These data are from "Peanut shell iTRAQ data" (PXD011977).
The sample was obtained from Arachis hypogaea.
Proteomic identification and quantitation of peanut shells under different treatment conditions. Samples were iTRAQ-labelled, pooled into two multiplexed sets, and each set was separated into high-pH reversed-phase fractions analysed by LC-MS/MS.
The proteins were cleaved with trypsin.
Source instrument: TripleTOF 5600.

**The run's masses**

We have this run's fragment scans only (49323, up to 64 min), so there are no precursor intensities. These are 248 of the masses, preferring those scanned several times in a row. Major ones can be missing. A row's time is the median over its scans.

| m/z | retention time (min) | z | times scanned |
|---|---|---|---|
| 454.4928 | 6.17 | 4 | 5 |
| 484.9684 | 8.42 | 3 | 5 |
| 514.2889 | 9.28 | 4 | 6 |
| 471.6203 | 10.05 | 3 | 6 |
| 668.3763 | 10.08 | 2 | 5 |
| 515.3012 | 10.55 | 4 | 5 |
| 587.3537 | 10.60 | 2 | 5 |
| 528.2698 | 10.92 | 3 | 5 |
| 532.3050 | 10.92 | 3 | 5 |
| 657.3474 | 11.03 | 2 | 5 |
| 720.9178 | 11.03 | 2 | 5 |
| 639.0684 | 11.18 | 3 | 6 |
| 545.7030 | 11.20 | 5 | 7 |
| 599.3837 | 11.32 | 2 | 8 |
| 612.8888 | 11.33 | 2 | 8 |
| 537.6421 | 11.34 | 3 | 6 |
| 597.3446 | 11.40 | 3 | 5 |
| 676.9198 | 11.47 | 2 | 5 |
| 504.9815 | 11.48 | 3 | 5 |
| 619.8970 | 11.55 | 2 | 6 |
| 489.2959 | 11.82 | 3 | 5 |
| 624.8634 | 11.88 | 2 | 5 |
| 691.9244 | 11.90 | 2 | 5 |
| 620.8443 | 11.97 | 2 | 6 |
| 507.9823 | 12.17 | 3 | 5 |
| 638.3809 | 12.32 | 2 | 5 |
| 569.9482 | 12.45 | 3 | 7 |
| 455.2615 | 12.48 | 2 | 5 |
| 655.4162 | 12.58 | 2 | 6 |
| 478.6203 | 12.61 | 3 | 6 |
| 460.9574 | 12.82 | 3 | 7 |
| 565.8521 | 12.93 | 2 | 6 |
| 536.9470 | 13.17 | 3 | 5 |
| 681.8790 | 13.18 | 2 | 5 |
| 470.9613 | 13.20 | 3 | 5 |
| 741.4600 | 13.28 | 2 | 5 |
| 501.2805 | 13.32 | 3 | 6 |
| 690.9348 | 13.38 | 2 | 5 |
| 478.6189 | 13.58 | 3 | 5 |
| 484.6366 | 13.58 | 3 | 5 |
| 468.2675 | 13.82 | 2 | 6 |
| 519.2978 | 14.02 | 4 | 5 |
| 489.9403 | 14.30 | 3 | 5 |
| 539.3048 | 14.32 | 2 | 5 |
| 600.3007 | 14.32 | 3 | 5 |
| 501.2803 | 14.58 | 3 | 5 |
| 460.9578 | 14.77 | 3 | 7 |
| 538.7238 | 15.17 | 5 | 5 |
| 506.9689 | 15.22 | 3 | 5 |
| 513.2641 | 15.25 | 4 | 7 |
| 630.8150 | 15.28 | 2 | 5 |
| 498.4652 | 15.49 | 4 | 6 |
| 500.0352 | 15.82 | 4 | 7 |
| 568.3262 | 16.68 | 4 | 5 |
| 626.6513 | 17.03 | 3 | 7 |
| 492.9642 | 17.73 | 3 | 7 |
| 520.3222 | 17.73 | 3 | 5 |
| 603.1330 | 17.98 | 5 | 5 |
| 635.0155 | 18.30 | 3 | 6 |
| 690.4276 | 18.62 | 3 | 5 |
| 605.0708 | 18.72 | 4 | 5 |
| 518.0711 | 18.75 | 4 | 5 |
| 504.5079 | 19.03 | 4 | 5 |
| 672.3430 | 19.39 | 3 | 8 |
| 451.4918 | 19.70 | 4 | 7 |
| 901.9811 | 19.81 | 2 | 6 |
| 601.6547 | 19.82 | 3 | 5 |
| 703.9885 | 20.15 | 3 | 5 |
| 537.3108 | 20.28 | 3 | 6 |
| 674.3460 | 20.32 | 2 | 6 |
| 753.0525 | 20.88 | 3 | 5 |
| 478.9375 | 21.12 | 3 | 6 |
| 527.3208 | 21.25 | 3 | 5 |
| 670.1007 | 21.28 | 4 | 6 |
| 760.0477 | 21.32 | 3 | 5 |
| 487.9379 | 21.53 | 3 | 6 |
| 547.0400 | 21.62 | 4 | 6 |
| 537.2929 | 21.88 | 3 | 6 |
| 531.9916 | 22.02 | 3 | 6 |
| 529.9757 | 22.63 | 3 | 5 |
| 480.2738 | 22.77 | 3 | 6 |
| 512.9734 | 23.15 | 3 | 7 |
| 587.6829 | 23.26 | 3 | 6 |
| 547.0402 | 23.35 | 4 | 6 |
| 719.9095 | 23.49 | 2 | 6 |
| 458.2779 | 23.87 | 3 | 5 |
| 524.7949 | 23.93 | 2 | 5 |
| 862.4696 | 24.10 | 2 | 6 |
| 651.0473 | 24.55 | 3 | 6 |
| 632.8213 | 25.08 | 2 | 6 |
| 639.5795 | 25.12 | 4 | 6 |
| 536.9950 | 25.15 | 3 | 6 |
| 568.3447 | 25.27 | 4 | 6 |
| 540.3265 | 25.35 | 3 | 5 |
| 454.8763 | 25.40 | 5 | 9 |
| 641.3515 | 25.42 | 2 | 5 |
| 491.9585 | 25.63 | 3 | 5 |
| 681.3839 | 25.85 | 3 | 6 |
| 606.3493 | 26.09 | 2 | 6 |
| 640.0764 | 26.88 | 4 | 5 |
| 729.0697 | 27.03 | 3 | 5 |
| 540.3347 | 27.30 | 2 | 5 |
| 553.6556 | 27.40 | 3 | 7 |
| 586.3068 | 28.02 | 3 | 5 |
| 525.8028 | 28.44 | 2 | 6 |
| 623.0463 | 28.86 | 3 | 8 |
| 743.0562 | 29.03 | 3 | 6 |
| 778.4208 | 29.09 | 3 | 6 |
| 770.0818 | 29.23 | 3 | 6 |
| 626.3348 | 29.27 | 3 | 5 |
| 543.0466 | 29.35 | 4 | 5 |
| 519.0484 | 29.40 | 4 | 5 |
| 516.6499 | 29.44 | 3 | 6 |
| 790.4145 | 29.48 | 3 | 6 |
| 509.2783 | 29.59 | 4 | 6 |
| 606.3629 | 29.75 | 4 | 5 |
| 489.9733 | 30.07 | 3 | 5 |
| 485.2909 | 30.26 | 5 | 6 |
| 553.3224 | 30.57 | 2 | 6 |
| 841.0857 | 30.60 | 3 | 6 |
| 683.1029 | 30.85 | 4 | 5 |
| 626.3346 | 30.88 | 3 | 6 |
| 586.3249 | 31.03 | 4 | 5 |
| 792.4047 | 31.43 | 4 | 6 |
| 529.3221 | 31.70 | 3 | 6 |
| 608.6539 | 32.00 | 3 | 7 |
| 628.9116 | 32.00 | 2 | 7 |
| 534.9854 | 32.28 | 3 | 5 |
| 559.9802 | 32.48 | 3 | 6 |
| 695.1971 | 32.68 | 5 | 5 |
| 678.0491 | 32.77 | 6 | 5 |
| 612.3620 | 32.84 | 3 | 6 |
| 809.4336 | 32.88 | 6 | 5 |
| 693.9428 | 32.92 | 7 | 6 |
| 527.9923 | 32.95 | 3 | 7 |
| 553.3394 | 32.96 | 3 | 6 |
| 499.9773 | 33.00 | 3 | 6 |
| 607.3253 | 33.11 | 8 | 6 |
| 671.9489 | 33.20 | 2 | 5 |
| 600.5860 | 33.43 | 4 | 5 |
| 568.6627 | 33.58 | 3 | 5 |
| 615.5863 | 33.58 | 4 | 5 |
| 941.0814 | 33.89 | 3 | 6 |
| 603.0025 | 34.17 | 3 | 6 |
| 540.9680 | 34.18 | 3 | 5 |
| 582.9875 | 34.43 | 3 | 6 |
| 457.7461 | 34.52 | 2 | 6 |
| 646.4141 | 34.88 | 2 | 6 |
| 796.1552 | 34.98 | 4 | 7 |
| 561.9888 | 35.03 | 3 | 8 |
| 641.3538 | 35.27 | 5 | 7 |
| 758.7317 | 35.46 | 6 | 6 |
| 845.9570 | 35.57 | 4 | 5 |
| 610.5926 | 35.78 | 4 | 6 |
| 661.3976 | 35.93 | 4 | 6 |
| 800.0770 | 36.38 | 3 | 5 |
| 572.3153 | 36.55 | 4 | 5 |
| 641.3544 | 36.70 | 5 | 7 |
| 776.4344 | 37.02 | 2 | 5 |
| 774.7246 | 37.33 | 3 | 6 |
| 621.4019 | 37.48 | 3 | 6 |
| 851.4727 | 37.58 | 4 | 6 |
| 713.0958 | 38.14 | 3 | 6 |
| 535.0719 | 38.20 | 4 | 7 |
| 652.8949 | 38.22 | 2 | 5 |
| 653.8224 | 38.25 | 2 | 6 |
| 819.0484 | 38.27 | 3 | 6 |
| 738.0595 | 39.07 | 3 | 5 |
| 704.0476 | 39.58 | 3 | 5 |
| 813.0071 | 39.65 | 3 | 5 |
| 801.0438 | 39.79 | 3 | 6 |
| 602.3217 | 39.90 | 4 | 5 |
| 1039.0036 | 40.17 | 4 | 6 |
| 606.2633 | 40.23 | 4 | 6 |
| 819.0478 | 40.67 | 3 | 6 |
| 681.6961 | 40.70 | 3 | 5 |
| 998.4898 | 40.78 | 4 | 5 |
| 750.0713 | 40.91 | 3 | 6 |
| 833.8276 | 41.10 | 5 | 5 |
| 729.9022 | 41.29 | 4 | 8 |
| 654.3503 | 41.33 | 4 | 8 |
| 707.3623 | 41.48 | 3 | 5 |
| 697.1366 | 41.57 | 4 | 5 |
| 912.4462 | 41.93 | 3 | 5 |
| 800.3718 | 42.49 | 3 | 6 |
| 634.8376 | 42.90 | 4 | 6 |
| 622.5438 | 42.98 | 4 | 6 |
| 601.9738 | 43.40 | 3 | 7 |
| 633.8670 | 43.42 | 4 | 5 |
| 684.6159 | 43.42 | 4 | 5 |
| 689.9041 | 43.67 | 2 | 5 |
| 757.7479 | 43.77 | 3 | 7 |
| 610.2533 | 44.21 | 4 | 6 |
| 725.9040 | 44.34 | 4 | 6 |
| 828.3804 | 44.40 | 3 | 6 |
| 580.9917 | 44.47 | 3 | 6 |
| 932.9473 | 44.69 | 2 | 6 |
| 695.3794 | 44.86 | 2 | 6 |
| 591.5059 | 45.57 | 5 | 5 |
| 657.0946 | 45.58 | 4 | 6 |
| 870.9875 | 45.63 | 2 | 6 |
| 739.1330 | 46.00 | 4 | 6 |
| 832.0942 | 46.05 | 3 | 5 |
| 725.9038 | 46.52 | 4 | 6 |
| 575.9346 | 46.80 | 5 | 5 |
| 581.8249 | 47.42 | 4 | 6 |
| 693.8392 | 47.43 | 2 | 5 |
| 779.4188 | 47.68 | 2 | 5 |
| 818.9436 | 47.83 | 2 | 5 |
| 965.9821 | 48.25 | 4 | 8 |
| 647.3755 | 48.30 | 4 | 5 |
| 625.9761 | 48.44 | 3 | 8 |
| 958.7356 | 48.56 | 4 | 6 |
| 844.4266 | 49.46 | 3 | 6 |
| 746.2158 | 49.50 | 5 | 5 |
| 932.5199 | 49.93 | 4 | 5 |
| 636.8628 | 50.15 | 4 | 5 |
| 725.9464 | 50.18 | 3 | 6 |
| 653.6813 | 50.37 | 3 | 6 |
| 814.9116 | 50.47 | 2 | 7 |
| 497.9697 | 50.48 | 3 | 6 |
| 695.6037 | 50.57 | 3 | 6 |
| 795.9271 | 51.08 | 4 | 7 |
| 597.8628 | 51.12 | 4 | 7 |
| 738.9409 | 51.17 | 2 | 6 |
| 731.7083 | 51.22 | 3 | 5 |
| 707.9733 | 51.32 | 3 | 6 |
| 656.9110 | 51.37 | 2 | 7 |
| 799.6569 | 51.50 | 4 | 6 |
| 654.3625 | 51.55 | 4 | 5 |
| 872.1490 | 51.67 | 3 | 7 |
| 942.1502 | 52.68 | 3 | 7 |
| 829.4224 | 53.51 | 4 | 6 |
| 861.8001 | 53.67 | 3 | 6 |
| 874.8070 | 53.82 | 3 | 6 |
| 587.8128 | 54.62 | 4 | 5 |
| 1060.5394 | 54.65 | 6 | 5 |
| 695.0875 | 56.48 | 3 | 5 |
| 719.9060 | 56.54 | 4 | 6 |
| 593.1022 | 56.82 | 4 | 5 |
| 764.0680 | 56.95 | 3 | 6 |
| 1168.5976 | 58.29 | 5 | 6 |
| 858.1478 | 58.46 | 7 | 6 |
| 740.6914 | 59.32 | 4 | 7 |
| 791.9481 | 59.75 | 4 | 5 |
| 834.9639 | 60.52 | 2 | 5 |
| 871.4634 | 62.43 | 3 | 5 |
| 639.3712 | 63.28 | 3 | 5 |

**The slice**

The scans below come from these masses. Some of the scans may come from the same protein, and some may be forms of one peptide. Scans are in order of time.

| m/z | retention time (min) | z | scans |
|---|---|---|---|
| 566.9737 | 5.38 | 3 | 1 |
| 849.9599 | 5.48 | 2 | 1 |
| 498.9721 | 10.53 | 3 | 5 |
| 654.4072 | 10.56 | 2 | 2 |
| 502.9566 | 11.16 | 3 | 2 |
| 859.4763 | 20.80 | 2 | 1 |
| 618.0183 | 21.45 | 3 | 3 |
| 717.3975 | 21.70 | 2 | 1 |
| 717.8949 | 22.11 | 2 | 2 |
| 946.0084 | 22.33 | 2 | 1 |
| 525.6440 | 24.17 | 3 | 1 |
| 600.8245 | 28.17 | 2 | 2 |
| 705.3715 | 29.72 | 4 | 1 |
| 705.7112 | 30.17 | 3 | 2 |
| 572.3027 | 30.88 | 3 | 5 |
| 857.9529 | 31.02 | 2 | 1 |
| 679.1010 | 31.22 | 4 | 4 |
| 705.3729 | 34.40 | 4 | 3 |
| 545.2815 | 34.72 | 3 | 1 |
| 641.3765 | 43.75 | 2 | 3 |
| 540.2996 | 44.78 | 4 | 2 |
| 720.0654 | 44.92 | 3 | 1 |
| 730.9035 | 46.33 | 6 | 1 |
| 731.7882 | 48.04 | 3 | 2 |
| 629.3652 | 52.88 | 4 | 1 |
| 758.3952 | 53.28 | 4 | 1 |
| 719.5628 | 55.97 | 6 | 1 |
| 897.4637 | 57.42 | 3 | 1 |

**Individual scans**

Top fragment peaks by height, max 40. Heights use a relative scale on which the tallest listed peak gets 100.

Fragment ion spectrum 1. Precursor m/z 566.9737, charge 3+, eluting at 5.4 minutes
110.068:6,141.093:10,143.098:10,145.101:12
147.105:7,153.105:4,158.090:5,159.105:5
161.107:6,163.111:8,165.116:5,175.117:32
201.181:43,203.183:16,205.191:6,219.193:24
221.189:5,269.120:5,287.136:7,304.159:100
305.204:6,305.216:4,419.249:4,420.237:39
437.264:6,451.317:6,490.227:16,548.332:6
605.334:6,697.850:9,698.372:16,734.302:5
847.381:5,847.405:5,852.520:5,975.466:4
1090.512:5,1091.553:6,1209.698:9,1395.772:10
Peptide call: [+304.2054]-DK[+304.2054]LEDADER
Match probability: 0.99
Labelled peaks: y1 at 175.117 | y2 at 304.159 | y4 at 490.227 | y6 at 734.302 | y7 at 847.381 | b1 at 420.237 | b5 at 1209.698 | b7 at 1395.772 | b7^2+ at 698.372 | y1-NH3 at 158.090 | y2-NH3 at 287.136 | tag ion at 305.216

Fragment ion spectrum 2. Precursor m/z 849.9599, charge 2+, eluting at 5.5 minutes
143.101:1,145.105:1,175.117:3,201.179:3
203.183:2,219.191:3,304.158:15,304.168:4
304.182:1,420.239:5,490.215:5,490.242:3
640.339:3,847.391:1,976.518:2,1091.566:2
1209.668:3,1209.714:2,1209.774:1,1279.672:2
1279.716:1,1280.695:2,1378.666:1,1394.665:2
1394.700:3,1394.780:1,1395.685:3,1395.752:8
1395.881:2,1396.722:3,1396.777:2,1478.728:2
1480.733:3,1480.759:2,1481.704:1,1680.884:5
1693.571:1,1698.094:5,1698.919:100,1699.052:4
Same neutral mass as scan 1, in a different charge state and at about the same time. Recurring here: that scan's b1, b5, b7, y1, y2, y4 and y7.
Peptide call: [+304.2054]-DK[+304.2054]LEDADER
Match probability: 0.98
Labelled peaks: y1 at 175.117 | y2 at 304.158 | y4 at 490.215 | y7 at 847.391 | y8 at 1279.672 | y8^2+ at 640.339 | b1 at 420.239 | b5 at 1209.714 | b7 at 1395.752

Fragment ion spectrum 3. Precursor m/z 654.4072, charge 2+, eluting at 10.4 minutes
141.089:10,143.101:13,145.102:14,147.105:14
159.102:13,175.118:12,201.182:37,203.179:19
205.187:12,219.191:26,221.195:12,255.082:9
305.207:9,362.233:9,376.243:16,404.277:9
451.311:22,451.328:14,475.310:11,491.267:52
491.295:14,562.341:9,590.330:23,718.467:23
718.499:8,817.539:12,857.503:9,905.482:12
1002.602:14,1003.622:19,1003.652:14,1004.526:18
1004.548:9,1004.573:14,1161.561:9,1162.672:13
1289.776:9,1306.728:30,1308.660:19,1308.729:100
Peptide call: [+304.2054]-ADVPGLK[+304.2054]
Match probability: 0.98
Labelled peaks: y1 at 451.311 | y4 at 718.467 | y5 at 817.539 | b1 at 376.243 | b2 at 491.267 | b3 at 590.330 | b6 at 857.503 | a3 at 562.341 | tag ion at 305.207

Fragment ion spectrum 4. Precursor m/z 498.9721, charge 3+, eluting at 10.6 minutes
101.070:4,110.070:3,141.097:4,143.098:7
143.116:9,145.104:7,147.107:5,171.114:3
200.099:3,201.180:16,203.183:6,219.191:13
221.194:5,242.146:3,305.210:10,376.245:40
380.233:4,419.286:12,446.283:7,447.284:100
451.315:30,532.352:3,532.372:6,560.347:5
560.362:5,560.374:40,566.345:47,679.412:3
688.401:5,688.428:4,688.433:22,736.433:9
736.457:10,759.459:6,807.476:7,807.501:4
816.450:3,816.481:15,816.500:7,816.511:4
Peptide call: [+304.2054]-AAIQAGIDK[+304.2054]
Match probability: 0.99
Labelled peaks: y1 at 451.315 | y2 at 566.345 | y3 at 679.412 | y4 at 736.457 | y5 at 807.476 | y8^2+ at 560.347 | b1 at 376.245 | b2 at 447.284 | b3 at 560.374 | b4 at 688.428 | b5 at 759.459 | b6 at 816.481 | a2 at 419.286 | a3 at 532.372 | internal GI-CO at 143.116 | internal GI at 171.114 | internal IQ at 242.146 | imm. Q at 101.070 | tag ion at 305.210

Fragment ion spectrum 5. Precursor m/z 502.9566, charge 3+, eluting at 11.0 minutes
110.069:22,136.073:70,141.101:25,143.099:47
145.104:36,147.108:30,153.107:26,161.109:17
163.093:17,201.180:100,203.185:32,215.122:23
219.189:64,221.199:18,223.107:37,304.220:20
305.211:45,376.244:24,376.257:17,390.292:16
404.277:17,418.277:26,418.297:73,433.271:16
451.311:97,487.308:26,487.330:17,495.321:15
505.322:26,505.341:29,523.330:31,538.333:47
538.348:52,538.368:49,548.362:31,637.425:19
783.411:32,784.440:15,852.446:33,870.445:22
Peptide call: [+304.2054]-ISYDSVSK[+304.2054]
Match probability: 0.99
Labelled peaks: y1 at 451.311 | y2 at 538.348 | y3 at 637.425 | b1 at 418.297 | b2 at 505.322 | b4 at 783.411 | b5 at 870.445 | b2-H2O at 487.308 | b5-H2O at 852.446 | a1 at 390.292 | imm. Y at 136.073 | tag ion at 305.211

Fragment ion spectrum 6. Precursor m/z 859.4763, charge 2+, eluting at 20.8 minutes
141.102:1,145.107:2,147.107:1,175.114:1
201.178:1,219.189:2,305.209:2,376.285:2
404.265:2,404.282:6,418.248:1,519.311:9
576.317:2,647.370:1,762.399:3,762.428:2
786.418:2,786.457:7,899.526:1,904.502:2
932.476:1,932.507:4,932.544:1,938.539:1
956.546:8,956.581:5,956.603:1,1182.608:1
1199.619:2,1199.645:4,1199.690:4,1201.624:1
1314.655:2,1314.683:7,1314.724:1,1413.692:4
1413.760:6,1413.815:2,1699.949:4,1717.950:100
Peptide call: [+304.2054]-VDQN[+0.9840]GLPLGTSVGR
Match probability: 0.99
Labelled peaks: y4 at 418.248 | y6 at 576.317 | y8 at 786.457 | y9 at 899.526 | y10 at 956.546 | y13 at 1314.655 | b1 at 404.282 | b2 at 519.311 | b3 at 647.370 | b4 at 762.399 | b6 at 932.507 | b9 at 1199.645 | y10-H2O at 938.539 | b9-NH3 at 1182.608 | a1 at 376.285 | precursor at 1717.950

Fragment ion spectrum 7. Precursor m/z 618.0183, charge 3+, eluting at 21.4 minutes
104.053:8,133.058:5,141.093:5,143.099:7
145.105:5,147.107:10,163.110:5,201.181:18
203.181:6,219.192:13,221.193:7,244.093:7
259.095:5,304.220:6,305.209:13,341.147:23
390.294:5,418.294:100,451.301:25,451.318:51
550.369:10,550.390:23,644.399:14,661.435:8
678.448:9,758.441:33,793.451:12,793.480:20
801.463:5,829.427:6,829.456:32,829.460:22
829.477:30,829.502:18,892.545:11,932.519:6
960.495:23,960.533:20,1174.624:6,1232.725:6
Peptide call: [+304.2054]-LPENAMVDQVK[+304.2054]
Match probability: 0.99
Labelled peaks: y1 at 451.318 | y2 at 550.390 | y3 at 678.448 | y4 at 793.480 | y5 at 892.545 | b1 at 418.294 | b3 at 644.399 | b4 at 758.441 | b5 at 829.477 | b6 at 960.495 | b8 at 1174.624 | y3-NH3 at 661.435 | a6 at 932.519 | internal EN at 244.093 | internal PEN at 341.147 | imm. M at 104.053

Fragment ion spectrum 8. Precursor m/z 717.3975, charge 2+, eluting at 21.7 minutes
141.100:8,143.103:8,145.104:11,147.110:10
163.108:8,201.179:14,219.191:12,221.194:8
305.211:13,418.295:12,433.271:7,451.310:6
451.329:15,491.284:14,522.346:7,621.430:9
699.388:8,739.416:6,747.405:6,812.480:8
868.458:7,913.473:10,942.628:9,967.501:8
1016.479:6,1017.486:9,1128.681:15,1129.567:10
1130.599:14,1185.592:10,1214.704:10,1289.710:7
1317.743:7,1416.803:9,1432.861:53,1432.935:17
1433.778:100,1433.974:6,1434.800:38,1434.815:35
Peptide call: [+304.2054]-IAEEWAPASR
Match probability: 0.60
Competing matches: anything else [0.40]
Labelled peaks: y9 at 1016.479 | b1 at 418.295 | b4 at 747.405 | precursor at 1433.778 | tag ion at 305.211

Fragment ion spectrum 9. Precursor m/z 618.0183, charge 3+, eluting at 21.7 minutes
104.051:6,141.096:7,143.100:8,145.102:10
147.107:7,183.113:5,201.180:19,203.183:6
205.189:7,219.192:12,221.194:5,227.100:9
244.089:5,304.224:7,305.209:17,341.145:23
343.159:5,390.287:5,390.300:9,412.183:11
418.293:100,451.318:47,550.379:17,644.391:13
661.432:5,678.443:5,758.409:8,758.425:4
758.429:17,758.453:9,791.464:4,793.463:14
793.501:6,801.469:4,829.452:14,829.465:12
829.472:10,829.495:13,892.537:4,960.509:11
The same precursor as scan 7 and at about the same time. The peaks in common include scan 7's b4, b5, b6, y1, y2, y3, y4 and y5.
Peptide call: [+304.2054]-LPENAMVDQVK[+304.2054]
Match probability: 0.99
Labelled peaks: y1 at 451.318 | y2 at 550.379 | y3 at 678.443 | y4 at 793.463 | y5 at 892.537 | b1 at 418.293 | b3 at 644.391 | b4 at 758.429 | b5 at 829.472 | b6 at 960.509 | a1 at 390.300 | a5 at 801.469 | internal PE at 227.100 | internal PEN at 341.145 | internal VDQ at 343.159 | internal PENA at 412.183 | imm. M at 104.051 | tag ion at 305.209

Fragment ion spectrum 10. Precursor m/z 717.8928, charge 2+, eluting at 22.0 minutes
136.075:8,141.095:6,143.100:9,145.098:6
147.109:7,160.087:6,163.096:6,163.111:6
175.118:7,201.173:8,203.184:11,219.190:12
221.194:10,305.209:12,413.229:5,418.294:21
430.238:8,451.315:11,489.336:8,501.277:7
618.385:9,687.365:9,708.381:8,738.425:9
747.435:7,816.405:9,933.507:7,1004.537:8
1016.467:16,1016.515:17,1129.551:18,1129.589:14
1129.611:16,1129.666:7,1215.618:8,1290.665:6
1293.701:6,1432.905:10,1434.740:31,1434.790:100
Peptide call: [+304.2054]-IAEEWAPASR as its M+1 isotope
Match probability: 0.99
Labelled peaks: y1 at 175.118 | y4 at 430.238 | y5 at 501.277 | y6 at 687.365 | y7 at 816.405 | y9 at 1016.467 | b1 at 418.294 | b2 at 489.336 | b3 at 618.385 | b5 at 933.507 | b6 at 1004.537 | precursor-H2O^2+ at 708.381

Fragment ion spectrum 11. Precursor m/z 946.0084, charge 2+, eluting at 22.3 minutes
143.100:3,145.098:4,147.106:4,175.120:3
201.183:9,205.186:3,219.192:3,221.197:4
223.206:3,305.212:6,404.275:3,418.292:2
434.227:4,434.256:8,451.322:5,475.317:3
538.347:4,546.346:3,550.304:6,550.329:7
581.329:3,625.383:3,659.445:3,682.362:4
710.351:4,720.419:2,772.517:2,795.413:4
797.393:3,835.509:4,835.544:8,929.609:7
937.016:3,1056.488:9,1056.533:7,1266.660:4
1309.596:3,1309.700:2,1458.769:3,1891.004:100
Peptide call: [+304.2054]-EFESMQPLSSK[+304.2054]
Match probability: 0.99
Labelled peaks: y1 at 451.322 | y2 at 538.347 | y3 at 625.383 | y5 at 835.509 | b1 at 434.256 | b2 at 581.329 | b4 at 797.393 | b6 at 1056.488 | a3 at 682.362 | precursor-H2O^2+ at 937.016 | precursor at 1891.004 | tag ion at 305.212

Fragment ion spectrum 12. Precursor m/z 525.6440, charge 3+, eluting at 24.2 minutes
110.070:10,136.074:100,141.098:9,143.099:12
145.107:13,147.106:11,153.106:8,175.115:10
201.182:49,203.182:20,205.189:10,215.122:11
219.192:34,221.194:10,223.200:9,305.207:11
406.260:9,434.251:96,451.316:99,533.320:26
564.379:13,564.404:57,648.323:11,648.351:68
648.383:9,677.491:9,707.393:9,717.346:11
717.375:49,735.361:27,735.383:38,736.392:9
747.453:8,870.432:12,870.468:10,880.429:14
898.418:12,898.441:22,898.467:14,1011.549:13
Peptide call: [+304.2054]-EVDSYLLK[+304.2054]
Match probability: 0.99
Labelled peaks: y1 at 451.316 | y2 at 564.404 | y3 at 677.491 | b1 at 434.251 | b2 at 533.320 | b3 at 648.351 | b4 at 735.383 | b5 at 898.441 | b6 at 1011.549 | b4-H2O at 717.375 | b5-H2O at 880.429 | a1 at 406.260 | imm. Y at 136.074 | b4 isotope at 736.392

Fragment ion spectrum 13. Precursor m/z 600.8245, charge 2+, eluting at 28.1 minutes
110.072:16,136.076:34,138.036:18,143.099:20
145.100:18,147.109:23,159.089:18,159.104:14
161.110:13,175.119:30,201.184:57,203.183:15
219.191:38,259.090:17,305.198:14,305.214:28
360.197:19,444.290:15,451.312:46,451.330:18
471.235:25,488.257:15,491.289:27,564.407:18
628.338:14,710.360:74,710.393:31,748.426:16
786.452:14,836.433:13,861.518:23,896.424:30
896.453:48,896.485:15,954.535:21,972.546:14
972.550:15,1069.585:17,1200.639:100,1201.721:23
Peptide call: no reliable match

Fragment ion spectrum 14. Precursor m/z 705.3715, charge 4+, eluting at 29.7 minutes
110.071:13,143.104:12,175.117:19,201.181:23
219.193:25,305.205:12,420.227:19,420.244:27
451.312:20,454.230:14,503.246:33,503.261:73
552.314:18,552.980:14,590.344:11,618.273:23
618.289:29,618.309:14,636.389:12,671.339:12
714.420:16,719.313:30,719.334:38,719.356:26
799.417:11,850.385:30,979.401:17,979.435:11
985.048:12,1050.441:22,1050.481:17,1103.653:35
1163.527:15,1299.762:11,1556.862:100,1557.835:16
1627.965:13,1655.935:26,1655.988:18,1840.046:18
Peptide call: [+304.2054]-DHNK[+304.2054]PVQEVIAEMTN[+0.9840]GGVDR
Match probability: 0.99
Labelled peaks: y1 at 175.117 | y5 at 503.261 | y6 at 618.289 | y7 at 719.334 | y8 at 850.385 | y9 at 979.401 | y10 at 1050.441 | y11 at 1163.527 | b1 at 420.244 | b3 at 671.339 | b4 at 1103.653 | b4^2+ at 552.314 | b6 at 1299.762 | b7^2+ at 714.420 | b8 at 1556.862 | b9 at 1655.935 | b10^3+ at 590.344 | b11 at 1840.046 | b12^2+ at 985.048 | internal PVQE at 454.230 | imm. H at 110.071

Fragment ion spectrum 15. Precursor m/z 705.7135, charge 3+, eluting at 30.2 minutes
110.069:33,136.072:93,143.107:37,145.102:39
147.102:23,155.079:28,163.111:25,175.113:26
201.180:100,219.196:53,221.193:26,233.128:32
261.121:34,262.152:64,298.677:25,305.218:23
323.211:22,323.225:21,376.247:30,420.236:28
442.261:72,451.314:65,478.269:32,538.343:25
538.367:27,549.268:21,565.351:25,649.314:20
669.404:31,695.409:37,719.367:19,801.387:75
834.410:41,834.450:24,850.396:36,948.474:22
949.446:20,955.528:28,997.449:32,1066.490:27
Peptide call: [+304.2054]-HPGVPYIVFPGNVGDSR
Match probability: 0.90
Labelled peaks: y2 at 262.152 | y8 at 801.387 | b3^2+ at 298.677 | b4 at 695.409 | b6 at 955.528 | b6^2+ at 478.269 | imm. H at 110.069

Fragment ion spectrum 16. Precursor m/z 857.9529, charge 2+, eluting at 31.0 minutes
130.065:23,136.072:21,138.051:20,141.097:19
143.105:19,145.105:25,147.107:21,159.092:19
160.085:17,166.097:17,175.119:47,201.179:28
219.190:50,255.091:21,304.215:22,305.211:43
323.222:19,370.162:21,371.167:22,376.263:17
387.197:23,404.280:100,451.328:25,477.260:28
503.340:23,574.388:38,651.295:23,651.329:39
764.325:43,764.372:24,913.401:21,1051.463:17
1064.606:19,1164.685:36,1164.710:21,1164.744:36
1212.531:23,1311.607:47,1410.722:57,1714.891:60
Peptide call: [+304.2054]-VVAVEFDTYPN[+0.9840]R
Match probability: 0.98
Labelled peaks: y1 at 175.119 | y3 at 387.197 | y7 at 913.401 | y10 at 1212.531 | y11 at 1311.607 | b1 at 404.280 | b2 at 503.340 | b3 at 574.388 | b7 at 1064.606 | precursor at 1714.891 | tag ion at 305.211

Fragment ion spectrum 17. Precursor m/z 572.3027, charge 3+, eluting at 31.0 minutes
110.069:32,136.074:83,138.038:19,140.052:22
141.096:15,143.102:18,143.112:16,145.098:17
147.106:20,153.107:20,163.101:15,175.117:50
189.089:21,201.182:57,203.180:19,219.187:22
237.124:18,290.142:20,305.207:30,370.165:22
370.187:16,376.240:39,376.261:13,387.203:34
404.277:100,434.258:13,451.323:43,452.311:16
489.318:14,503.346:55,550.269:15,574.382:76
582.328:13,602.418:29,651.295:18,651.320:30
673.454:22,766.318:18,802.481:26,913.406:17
The same neutral mass as scan 16, in a different charge state and at about the same time. The peaks in common include that scan's b1, b2, b3, y1, y3 and y7.
Peptide call: [+304.2054]-VVAVEFDTYPN[+0.9840]R
Match probability: 0.98
Labelled peaks: y1 at 175.117 | y2 at 290.142 | y3 at 387.203 | y4 at 550.269 | y5 at 651.320 | y7 at 913.406 | b1 at 404.277 | b2 at 503.346 | b3 at 574.382 | b4 at 673.454 | y3-NH3 at 370.165 | imm. Y at 136.074

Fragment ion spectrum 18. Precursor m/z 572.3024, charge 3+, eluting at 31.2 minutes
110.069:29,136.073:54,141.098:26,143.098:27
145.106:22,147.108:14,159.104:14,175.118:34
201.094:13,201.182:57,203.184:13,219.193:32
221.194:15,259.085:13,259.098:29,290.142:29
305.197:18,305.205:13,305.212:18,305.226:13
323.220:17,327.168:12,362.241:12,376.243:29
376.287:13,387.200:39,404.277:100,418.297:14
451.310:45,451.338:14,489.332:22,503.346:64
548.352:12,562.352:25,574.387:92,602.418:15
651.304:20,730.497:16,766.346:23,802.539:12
Same precursor as scan 17 and at about the same time. The peaks in common include scan 17's b1, b2, b3, y1, y2 and y3.
Peptide call: [+304.2054]-VVAVEFDTYPN[+0.9840]R
Match probability: 0.98
Labelled peaks: y1 at 175.118 | y2 at 290.142 | y3 at 387.200 | y5 at 651.304 | y6 at 766.346 | b1 at 404.277 | b2 at 503.346 | b3 at 574.387 | a1 at 376.287 | imm. Y at 136.073 | tag ion at 305.212

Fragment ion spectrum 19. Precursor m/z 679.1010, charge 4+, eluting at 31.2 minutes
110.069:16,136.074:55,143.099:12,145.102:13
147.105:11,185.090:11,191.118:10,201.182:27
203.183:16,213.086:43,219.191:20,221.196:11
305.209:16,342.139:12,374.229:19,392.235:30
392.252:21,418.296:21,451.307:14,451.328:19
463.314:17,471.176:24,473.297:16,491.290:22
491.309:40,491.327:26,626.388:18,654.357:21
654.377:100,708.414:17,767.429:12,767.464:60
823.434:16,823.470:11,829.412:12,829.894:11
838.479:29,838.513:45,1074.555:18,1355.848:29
Peptide call: [+304.2054]-SVYLAFAPDEEIGGHDGAEK[+304.2054]
Match probability: 0.90
Labelled peaks: y4 at 708.414 | y5 at 823.434 | y8 at 1074.555 | y13^2+ at 829.412 | b1 at 392.252 | b2 at 491.309 | b3 at 654.377 | b4 at 767.464 | b5 at 838.513 | b2-H2O at 473.297 | a2 at 463.314 | a3 at 626.388 | internal PD at 213.086 | internal PDEE at 471.176 | imm. H at 110.069 | imm. Y at 136.074

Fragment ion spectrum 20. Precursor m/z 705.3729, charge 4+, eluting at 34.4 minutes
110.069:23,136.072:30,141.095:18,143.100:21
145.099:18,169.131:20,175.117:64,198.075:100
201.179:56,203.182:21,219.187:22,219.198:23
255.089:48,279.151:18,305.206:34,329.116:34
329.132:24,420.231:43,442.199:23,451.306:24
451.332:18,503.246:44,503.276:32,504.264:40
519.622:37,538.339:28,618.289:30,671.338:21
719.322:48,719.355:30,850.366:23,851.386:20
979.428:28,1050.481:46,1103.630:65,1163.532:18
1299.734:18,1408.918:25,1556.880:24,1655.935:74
The same precursor as scan 14, but 5 min later. The peaks in common include that scan's b6, b8, b9, y1, y6, y7, y8 and y11.
Peptide call: [+304.2054]-DHNK[+304.2054]PVQEVIAEMTN[+0.9840]GGVDR
Match probability: 0.98
Labelled peaks: y1 at 175.117 | y5 at 503.246 | y6 at 618.289 | y7 at 719.322 | y8 at 850.366 | y9 at 979.428 | y11 at 1163.532 | b1 at 420.231 | b2^2+ at 279.151 | b3 at 671.338 | b4 at 1103.630 | b6 at 1299.734 | b8 at 1556.880 | b8^3+ at 519.622 | b9 at 1655.935 | imm. H at 110.069

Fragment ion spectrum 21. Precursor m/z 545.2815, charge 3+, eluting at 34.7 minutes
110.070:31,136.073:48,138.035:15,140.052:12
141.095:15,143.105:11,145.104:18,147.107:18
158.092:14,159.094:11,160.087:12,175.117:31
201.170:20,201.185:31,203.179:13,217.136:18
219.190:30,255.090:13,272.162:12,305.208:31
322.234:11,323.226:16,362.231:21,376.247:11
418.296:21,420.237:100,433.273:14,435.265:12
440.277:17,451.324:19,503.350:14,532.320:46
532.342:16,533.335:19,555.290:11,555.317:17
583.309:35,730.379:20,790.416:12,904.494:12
Peptide call: [+304.2054]-DYFNEEPFLR
Match probability: 0.99
Labelled peaks: y1 at 175.117 | y3 at 435.265 | y4 at 532.320 | y6 at 790.416 | b1 at 420.237 | b2 at 583.309 | b3 at 730.379 | y1-NH3 at 158.092 | a2 at 555.317 | imm. Y at 136.073

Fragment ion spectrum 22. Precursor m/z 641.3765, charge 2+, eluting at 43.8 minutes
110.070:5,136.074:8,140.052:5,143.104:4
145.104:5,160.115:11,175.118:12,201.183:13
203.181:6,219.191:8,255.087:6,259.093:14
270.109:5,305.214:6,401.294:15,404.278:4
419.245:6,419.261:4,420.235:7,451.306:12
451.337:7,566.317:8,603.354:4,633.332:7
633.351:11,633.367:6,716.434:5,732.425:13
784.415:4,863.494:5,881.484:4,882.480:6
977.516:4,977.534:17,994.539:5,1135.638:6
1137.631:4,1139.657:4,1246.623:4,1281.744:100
Peptide call: [+304.2054]-NFLSDLIR
Match probability: 0.99
Labelled peaks: y1 at 175.118 | y3 at 401.294 | y5 at 603.354 | y6 at 716.434 | y7 at 863.494 | b1 at 419.261 | b2 at 566.317 | b5 at 881.484 | b6 at 994.539 | b6-NH3 at 977.516 | tag ion at 305.214

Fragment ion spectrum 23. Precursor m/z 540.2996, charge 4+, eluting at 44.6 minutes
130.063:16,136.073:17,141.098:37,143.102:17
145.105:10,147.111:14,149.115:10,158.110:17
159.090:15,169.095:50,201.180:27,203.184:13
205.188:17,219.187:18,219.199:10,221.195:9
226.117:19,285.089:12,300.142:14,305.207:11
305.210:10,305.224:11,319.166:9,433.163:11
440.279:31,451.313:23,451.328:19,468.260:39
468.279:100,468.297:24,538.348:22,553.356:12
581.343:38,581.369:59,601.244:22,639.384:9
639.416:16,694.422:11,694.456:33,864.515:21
Peptide call: [+304.2054]-YLLPAMWDPQTSK[+304.2054]
Match probability: 0.99
Labelled peaks: y1 at 451.313 | y2 at 538.348 | y5 at 864.515 | b1 at 468.279 | b2 at 581.369 | b3 at 694.456 | a1 at 440.279 | a2 at 553.356 | internal PAM at 300.142 | internal PAMWD at 601.244 | imm. Y at 136.073 | imm. W at 159.090

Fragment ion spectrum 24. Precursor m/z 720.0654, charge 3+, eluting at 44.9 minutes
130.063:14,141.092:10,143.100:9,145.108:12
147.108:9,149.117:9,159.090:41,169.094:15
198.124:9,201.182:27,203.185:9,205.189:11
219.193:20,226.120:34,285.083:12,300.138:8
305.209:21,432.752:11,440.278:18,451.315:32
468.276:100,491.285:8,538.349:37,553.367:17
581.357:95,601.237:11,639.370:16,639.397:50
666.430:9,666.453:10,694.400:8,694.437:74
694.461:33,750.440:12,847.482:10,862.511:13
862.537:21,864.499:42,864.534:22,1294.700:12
Same neutral mass as scan 23, at another charge and at about the same time. The peaks in common include that scan's b1, b2, y1, y2 and y5.
Peptide call: [+304.2054]-YLLPAMWDPQTSK[+304.2054]
Match probability: 0.99
Labelled peaks: y1 at 451.315 | y2 at 538.349 | y3 at 639.397 | y5 at 864.499 | y5^2+ at 432.752 | b1 at 468.276 | b2 at 581.357 | b3 at 694.437 | b5 at 862.537 | b8 at 1294.700 | y4-NH3 at 750.440 | y5-NH3 at 847.482 | a1 at 440.278 | a2 at 553.367 | a3 at 666.453 | internal PQ-CO at 198.124 | internal PQ at 226.120 | internal PAM at 300.138 | imm. W at 159.090 | tag ion at 305.209

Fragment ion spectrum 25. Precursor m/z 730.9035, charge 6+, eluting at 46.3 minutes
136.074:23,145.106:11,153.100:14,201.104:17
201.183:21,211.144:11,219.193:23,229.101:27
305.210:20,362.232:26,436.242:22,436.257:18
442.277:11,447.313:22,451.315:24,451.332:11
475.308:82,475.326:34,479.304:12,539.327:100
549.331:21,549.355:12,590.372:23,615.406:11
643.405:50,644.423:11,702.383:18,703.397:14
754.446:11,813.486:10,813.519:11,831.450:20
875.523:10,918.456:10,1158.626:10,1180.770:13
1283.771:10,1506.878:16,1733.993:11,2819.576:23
Peptide call: [+304.2054]-GLPAIGFSPMANTPILLHDHNEFLSK[+304.2054]DEYLK[+304.2054]
Match probability: 0.60
Competing matches: anything else [0.40]
Labelled peaks: y1 at 451.315 | y18 at 2819.576 | b1 at 362.232 | b2 at 475.326 | b4 at 643.405 | b6 at 813.519 | y9-NH3 at 1733.993 | imm. Y at 136.074

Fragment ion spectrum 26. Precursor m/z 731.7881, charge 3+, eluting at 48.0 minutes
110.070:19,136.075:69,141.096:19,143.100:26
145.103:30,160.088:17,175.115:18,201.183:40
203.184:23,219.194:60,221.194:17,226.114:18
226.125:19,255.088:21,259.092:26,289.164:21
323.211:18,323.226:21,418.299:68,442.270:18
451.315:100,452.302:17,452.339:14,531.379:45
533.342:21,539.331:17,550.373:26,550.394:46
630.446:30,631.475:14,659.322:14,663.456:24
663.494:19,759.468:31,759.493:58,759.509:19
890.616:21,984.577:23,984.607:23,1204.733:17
Peptide call: [+304.2054]-LLVEPQYGVNLLVK[+304.2054]
Match probability: 0.99
Labelled peaks: y1 at 451.315 | y2 at 550.394 | b1 at 418.299 | b2 at 531.379 | b3 at 630.446 | b4 at 759.493 | b6 at 984.607 | imm. Y at 136.075

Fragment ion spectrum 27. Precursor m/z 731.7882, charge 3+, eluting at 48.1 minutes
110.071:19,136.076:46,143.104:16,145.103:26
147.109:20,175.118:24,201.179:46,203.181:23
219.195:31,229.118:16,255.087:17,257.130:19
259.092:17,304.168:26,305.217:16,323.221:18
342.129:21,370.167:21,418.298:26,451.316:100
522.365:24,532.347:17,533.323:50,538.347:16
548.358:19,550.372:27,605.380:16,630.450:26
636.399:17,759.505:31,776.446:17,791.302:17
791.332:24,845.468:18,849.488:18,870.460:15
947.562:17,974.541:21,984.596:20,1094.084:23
The same precursor as scan 26 and at about the same time. Shared peaks include that scan's b1, b3, b4, b6 and y1.
Peptide call: [+304.2054]-LLVEPQYGVNLLVK[+304.2054]
Match probability: 0.75
Competing matches: anything else [0.25]
Labelled peaks: y1 at 451.316 | y8^2+ at 605.380 | b1 at 418.298 | b3 at 630.450 | b4 at 759.505 | b6 at 984.596 | imm. Y at 136.076

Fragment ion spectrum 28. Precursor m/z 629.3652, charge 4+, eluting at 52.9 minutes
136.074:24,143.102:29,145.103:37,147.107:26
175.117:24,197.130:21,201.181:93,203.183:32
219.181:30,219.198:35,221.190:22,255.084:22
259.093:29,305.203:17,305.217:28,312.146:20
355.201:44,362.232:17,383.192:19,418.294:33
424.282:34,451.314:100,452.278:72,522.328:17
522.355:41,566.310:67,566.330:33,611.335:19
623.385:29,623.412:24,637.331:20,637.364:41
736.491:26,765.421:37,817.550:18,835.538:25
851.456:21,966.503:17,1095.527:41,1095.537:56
Peptide call: [+304.2054]-FNAQSNELSAITVVLTAK[+304.2054]
Match probability: 0.99
Labelled peaks: y1 at 451.314 | y2 at 522.355 | y3 at 623.412 | y4 at 736.491 | b1 at 452.278 | b2 at 566.330 | b3 at 637.364 | b4 at 765.421 | b6 at 966.503 | b7 at 1095.537 | y5-H2O at 817.550 | a1 at 424.282

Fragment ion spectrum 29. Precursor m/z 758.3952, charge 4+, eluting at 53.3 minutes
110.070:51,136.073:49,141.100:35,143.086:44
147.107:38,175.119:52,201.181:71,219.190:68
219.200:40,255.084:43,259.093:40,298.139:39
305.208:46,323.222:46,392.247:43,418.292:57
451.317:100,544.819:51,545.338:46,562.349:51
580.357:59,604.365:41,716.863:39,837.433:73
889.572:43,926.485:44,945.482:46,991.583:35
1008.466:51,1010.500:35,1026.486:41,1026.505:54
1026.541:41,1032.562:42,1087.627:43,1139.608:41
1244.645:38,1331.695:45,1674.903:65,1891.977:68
Peptide call: [+304.2054]-SLGFDDSLFAGAITSGELTHQYLQR
Match probability: 0.90
Labelled peaks: y1 at 175.119 | y7 at 945.482 | y10 at 1244.645 | y11 at 1331.695 | y12^2+ at 716.863 | y15^2+ at 837.433 | y17 at 1891.977 | b1 at 392.247 | b3 at 562.349 | b7 at 1026.505 | b8 at 1139.608 | imm. H at 110.070 | imm. Y at 136.073

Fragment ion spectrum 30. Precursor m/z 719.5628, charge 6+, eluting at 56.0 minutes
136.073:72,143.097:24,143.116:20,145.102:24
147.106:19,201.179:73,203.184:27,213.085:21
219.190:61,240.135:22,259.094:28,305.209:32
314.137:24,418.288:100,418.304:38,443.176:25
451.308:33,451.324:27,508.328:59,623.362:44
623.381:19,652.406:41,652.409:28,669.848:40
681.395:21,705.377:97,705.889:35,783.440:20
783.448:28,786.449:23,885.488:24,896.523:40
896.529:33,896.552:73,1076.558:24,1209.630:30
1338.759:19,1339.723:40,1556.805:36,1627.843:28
Peptide call: [+304.2054]-LPHMLPSEEAFAAAVSALGIENK[+304.2054]DDLVVYDGK[+304.2054]
Match probability: 0.90
Labelled peaks: y1 at 451.324 | y3 at 623.362 | y5 at 885.488 | y16^3+ at 786.449 | b1 at 418.304 | b3 at 652.409 | b4 at 783.448 | b5 at 896.529 | b9^2+ at 669.848 | b10^2+ at 705.377 | b11 at 1556.805 | b12 at 1627.843 | internal PSEE at 443.176 | imm. Y at 136.073

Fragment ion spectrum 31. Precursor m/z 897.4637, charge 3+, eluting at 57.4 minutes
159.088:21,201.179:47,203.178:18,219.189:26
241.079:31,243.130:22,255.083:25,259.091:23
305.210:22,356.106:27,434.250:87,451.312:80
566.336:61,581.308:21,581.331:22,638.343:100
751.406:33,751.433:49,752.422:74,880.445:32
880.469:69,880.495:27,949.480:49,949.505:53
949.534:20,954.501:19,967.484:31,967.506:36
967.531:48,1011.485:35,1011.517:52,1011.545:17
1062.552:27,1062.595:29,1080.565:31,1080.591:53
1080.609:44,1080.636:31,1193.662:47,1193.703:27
Peptide call: [+304.2054]-EFGIESLIEEDLGSDWDK[+304.2054]
Match probability: 0.99
Labelled peaks: y1 at 451.312 | y2 at 566.336 | y3 at 752.422 | y5 at 954.501 | y6 at 1011.517 | b1 at 434.250 | b2 at 581.331 | b3 at 638.343 | b4 at 751.433 | b5 at 880.469 | b6 at 967.506 | b7 at 1080.591 | b8 at 1193.662 | b6-H2O at 949.505 | b7-H2O at 1062.595 | internal EE-H2O at 241.079 | internal EE at 259.091 | tag ion at 305.210

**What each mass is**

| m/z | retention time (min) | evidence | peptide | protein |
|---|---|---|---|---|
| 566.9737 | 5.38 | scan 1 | [+304.2054]-DK[+304.2054]LEDADER | RuBisCO large subunit-binding protein subunit alpha (A0A445E4X3) |
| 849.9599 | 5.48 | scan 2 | [+304.2054]-DK[+304.2054]LEDADER | RuBisCO large subunit-binding protein subunit alpha (A0A445E4X3) |
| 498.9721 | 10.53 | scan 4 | [+304.2054]-AAIQAGIDK[+304.2054] | RuBisCO large subunit-binding protein subunit alpha (A0A445E4X3) |
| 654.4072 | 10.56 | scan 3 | [+304.2054]-ADVPGLK[+304.2054] | SHSP domain-containing protein (A0A444YD32) |
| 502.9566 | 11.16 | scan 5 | [+304.2054]-ISYDSVSK[+304.2054] | Legume lectin domain-containing protein (A0A445CGB9) |
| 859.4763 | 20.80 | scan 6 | [+304.2054]-VDQN[+0.9840]GLPLGTSVGR | Legume lectin domain-containing protein (A0A445CGB9) |
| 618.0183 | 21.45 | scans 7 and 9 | [+304.2054]-LPENAMVDQVK[+304.2054] | SHSP domain-containing protein (A0A444YD32) |
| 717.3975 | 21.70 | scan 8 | [+304.2054]-IAEEWAPASR (uncertain) | N-acyl-aliphatic-L-amino acid amidohydrolase (A0A445DF26), if the peptide is right |
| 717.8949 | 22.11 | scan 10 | [+304.2054]-IAEEWAPASR as its M+1 isotope | N-acyl-aliphatic-L-amino acid amidohydrolase (A0A445DF26) |
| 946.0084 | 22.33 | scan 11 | [+304.2054]-EFESMQPLSSK[+304.2054] | Hyaluronan/mRNA-binding protein domain-containing protein (A0A444XDN9) |
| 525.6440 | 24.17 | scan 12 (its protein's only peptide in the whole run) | [+304.2054]-EVDSYLLK[+304.2054] | Bet v I/Major latex protein domain-containing protein (A0A445C4W0) (rests on one peptide) |
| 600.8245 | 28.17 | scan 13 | no label | - |
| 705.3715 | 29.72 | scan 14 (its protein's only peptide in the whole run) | [+304.2054]-DHNK[+304.2054]PVQEVIAEMTN[+0.9840]GGVDR | Alcohol dehydrogenase 1 (A0A445CAE3) (rests on one peptide) |
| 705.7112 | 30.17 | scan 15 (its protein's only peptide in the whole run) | [+304.2054]-HPGVPYIVFPGNVGDSR | Ketose-bisphosphate aldolase class-II family protein (A0A6B9V6H0) (rests on one peptide) |
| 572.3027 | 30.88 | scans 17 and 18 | [+304.2054]-VVAVEFDTYPN[+0.9840]R | Legume lectin domain-containing protein (A0A445CGB9) |
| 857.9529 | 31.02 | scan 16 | [+304.2054]-VVAVEFDTYPN[+0.9840]R | Legume lectin domain-containing protein (A0A445CGB9) |
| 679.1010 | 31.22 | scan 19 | [+304.2054]-SVYLAFAPDEEIGGHDGAEK[+304.2054] | N-acyl-aliphatic-L-amino acid amidohydrolase (A0A445DF26) |
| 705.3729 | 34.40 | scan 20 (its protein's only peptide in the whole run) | [+304.2054]-DHNK[+304.2054]PVQEVIAEMTN[+0.9840]GGVDR | Alcohol dehydrogenase 1 (A0A445CAE3) (rests on one peptide) |
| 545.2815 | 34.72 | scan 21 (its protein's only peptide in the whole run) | [+304.2054]-DYFNEEPFLR | L-arabinokinase (A0A444YUF6) (rests on one peptide) |
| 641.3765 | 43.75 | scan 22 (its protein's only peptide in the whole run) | [+304.2054]-NFLSDLIR | Delta(3)-Delta(2)-enoyl-CoA isomerase (A0A445DA95) (rests on one peptide) |
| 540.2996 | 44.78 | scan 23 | [+304.2054]-YLLPAMWDPQTSK[+304.2054] | Protein EXORDIUM-like (A0A445DMT4) |
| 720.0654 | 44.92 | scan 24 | [+304.2054]-YLLPAMWDPQTSK[+304.2054] | Protein EXORDIUM-like (A0A445DMT4) |
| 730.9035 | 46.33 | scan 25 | [+304.2054]-GLPAIGFSPMANTPILLHDHNEFLSK[+304.2054]DEYLK[+304.2054] (uncertain) | N-acyl-aliphatic-L-amino acid amidohydrolase (A0A445DF26), if the peptide is right |
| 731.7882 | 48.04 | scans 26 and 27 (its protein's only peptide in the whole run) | [+304.2054]-LLVEPQYGVNLLVK[+304.2054] | Cytochrome P450 (A0A444YBT5) (rests on one peptide) |
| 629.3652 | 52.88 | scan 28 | [+304.2054]-FNAQSNELSAITVVLTAK[+304.2054] | Protein EXORDIUM-like (A0A445DMT4) |
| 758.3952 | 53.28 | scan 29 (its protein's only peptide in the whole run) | [+304.2054]-SLGFDDSLFAGAITSGELTHQYLQR | Uncharacterized protein (A0A444ZWA2) (rests on one peptide) |
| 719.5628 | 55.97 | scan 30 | [+304.2054]-LPHMLPSEEAFAAAVSALGIENK[+304.2054]DDLVVYDGK[+304.2054] | Sulfurtransferase (A0A444Y0H7) |
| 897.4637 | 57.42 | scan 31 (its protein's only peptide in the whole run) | [+304.2054]-EFGIESLIEEDLGSDWDK[+304.2054] | Patellin-3 (A0A445A6E4) (rests on one peptide) |

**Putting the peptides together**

- Scans 1, 2 and 4: 2 peptides of RuBisCO large subunit-binding protein subunit alpha (Ahy_A03g016918, A0A445E4X3). These scans cover residues 131-139 and 547-555 of its 658 residues.
- Scans 3, 7 and 9: 2 peptides of SHSP domain-containing protein (Ahy_B07g087831, A0A444YD32). These scans cover residues 71-77 and 124-134 of its 296 residues.
- Scans 5, 6, 16, 17 and 18: 3 peptides of Legume lectin domain-containing protein (Ahy_A07g036504, A0A445CGB9). These scans cover residues 38-51, 122-133 and 170-177 of its 239 residues.
- Scans 10 and 19: 2 peptides of N-acyl-aliphatic-L-amino acid amidohydrolase (Ahy_A04g018980, A0A445DF26). These scans cover residues 165-184 and 322-331 of its 456 residues. Scans 8 and 25 may belong here too.
- Scans 23, 24 and 28: 2 peptides of Protein EXORDIUM-like (Ahy_A03g010579, A0A445DMT4). These scans cover residues 160-177 and 318-330 of its 335 residues.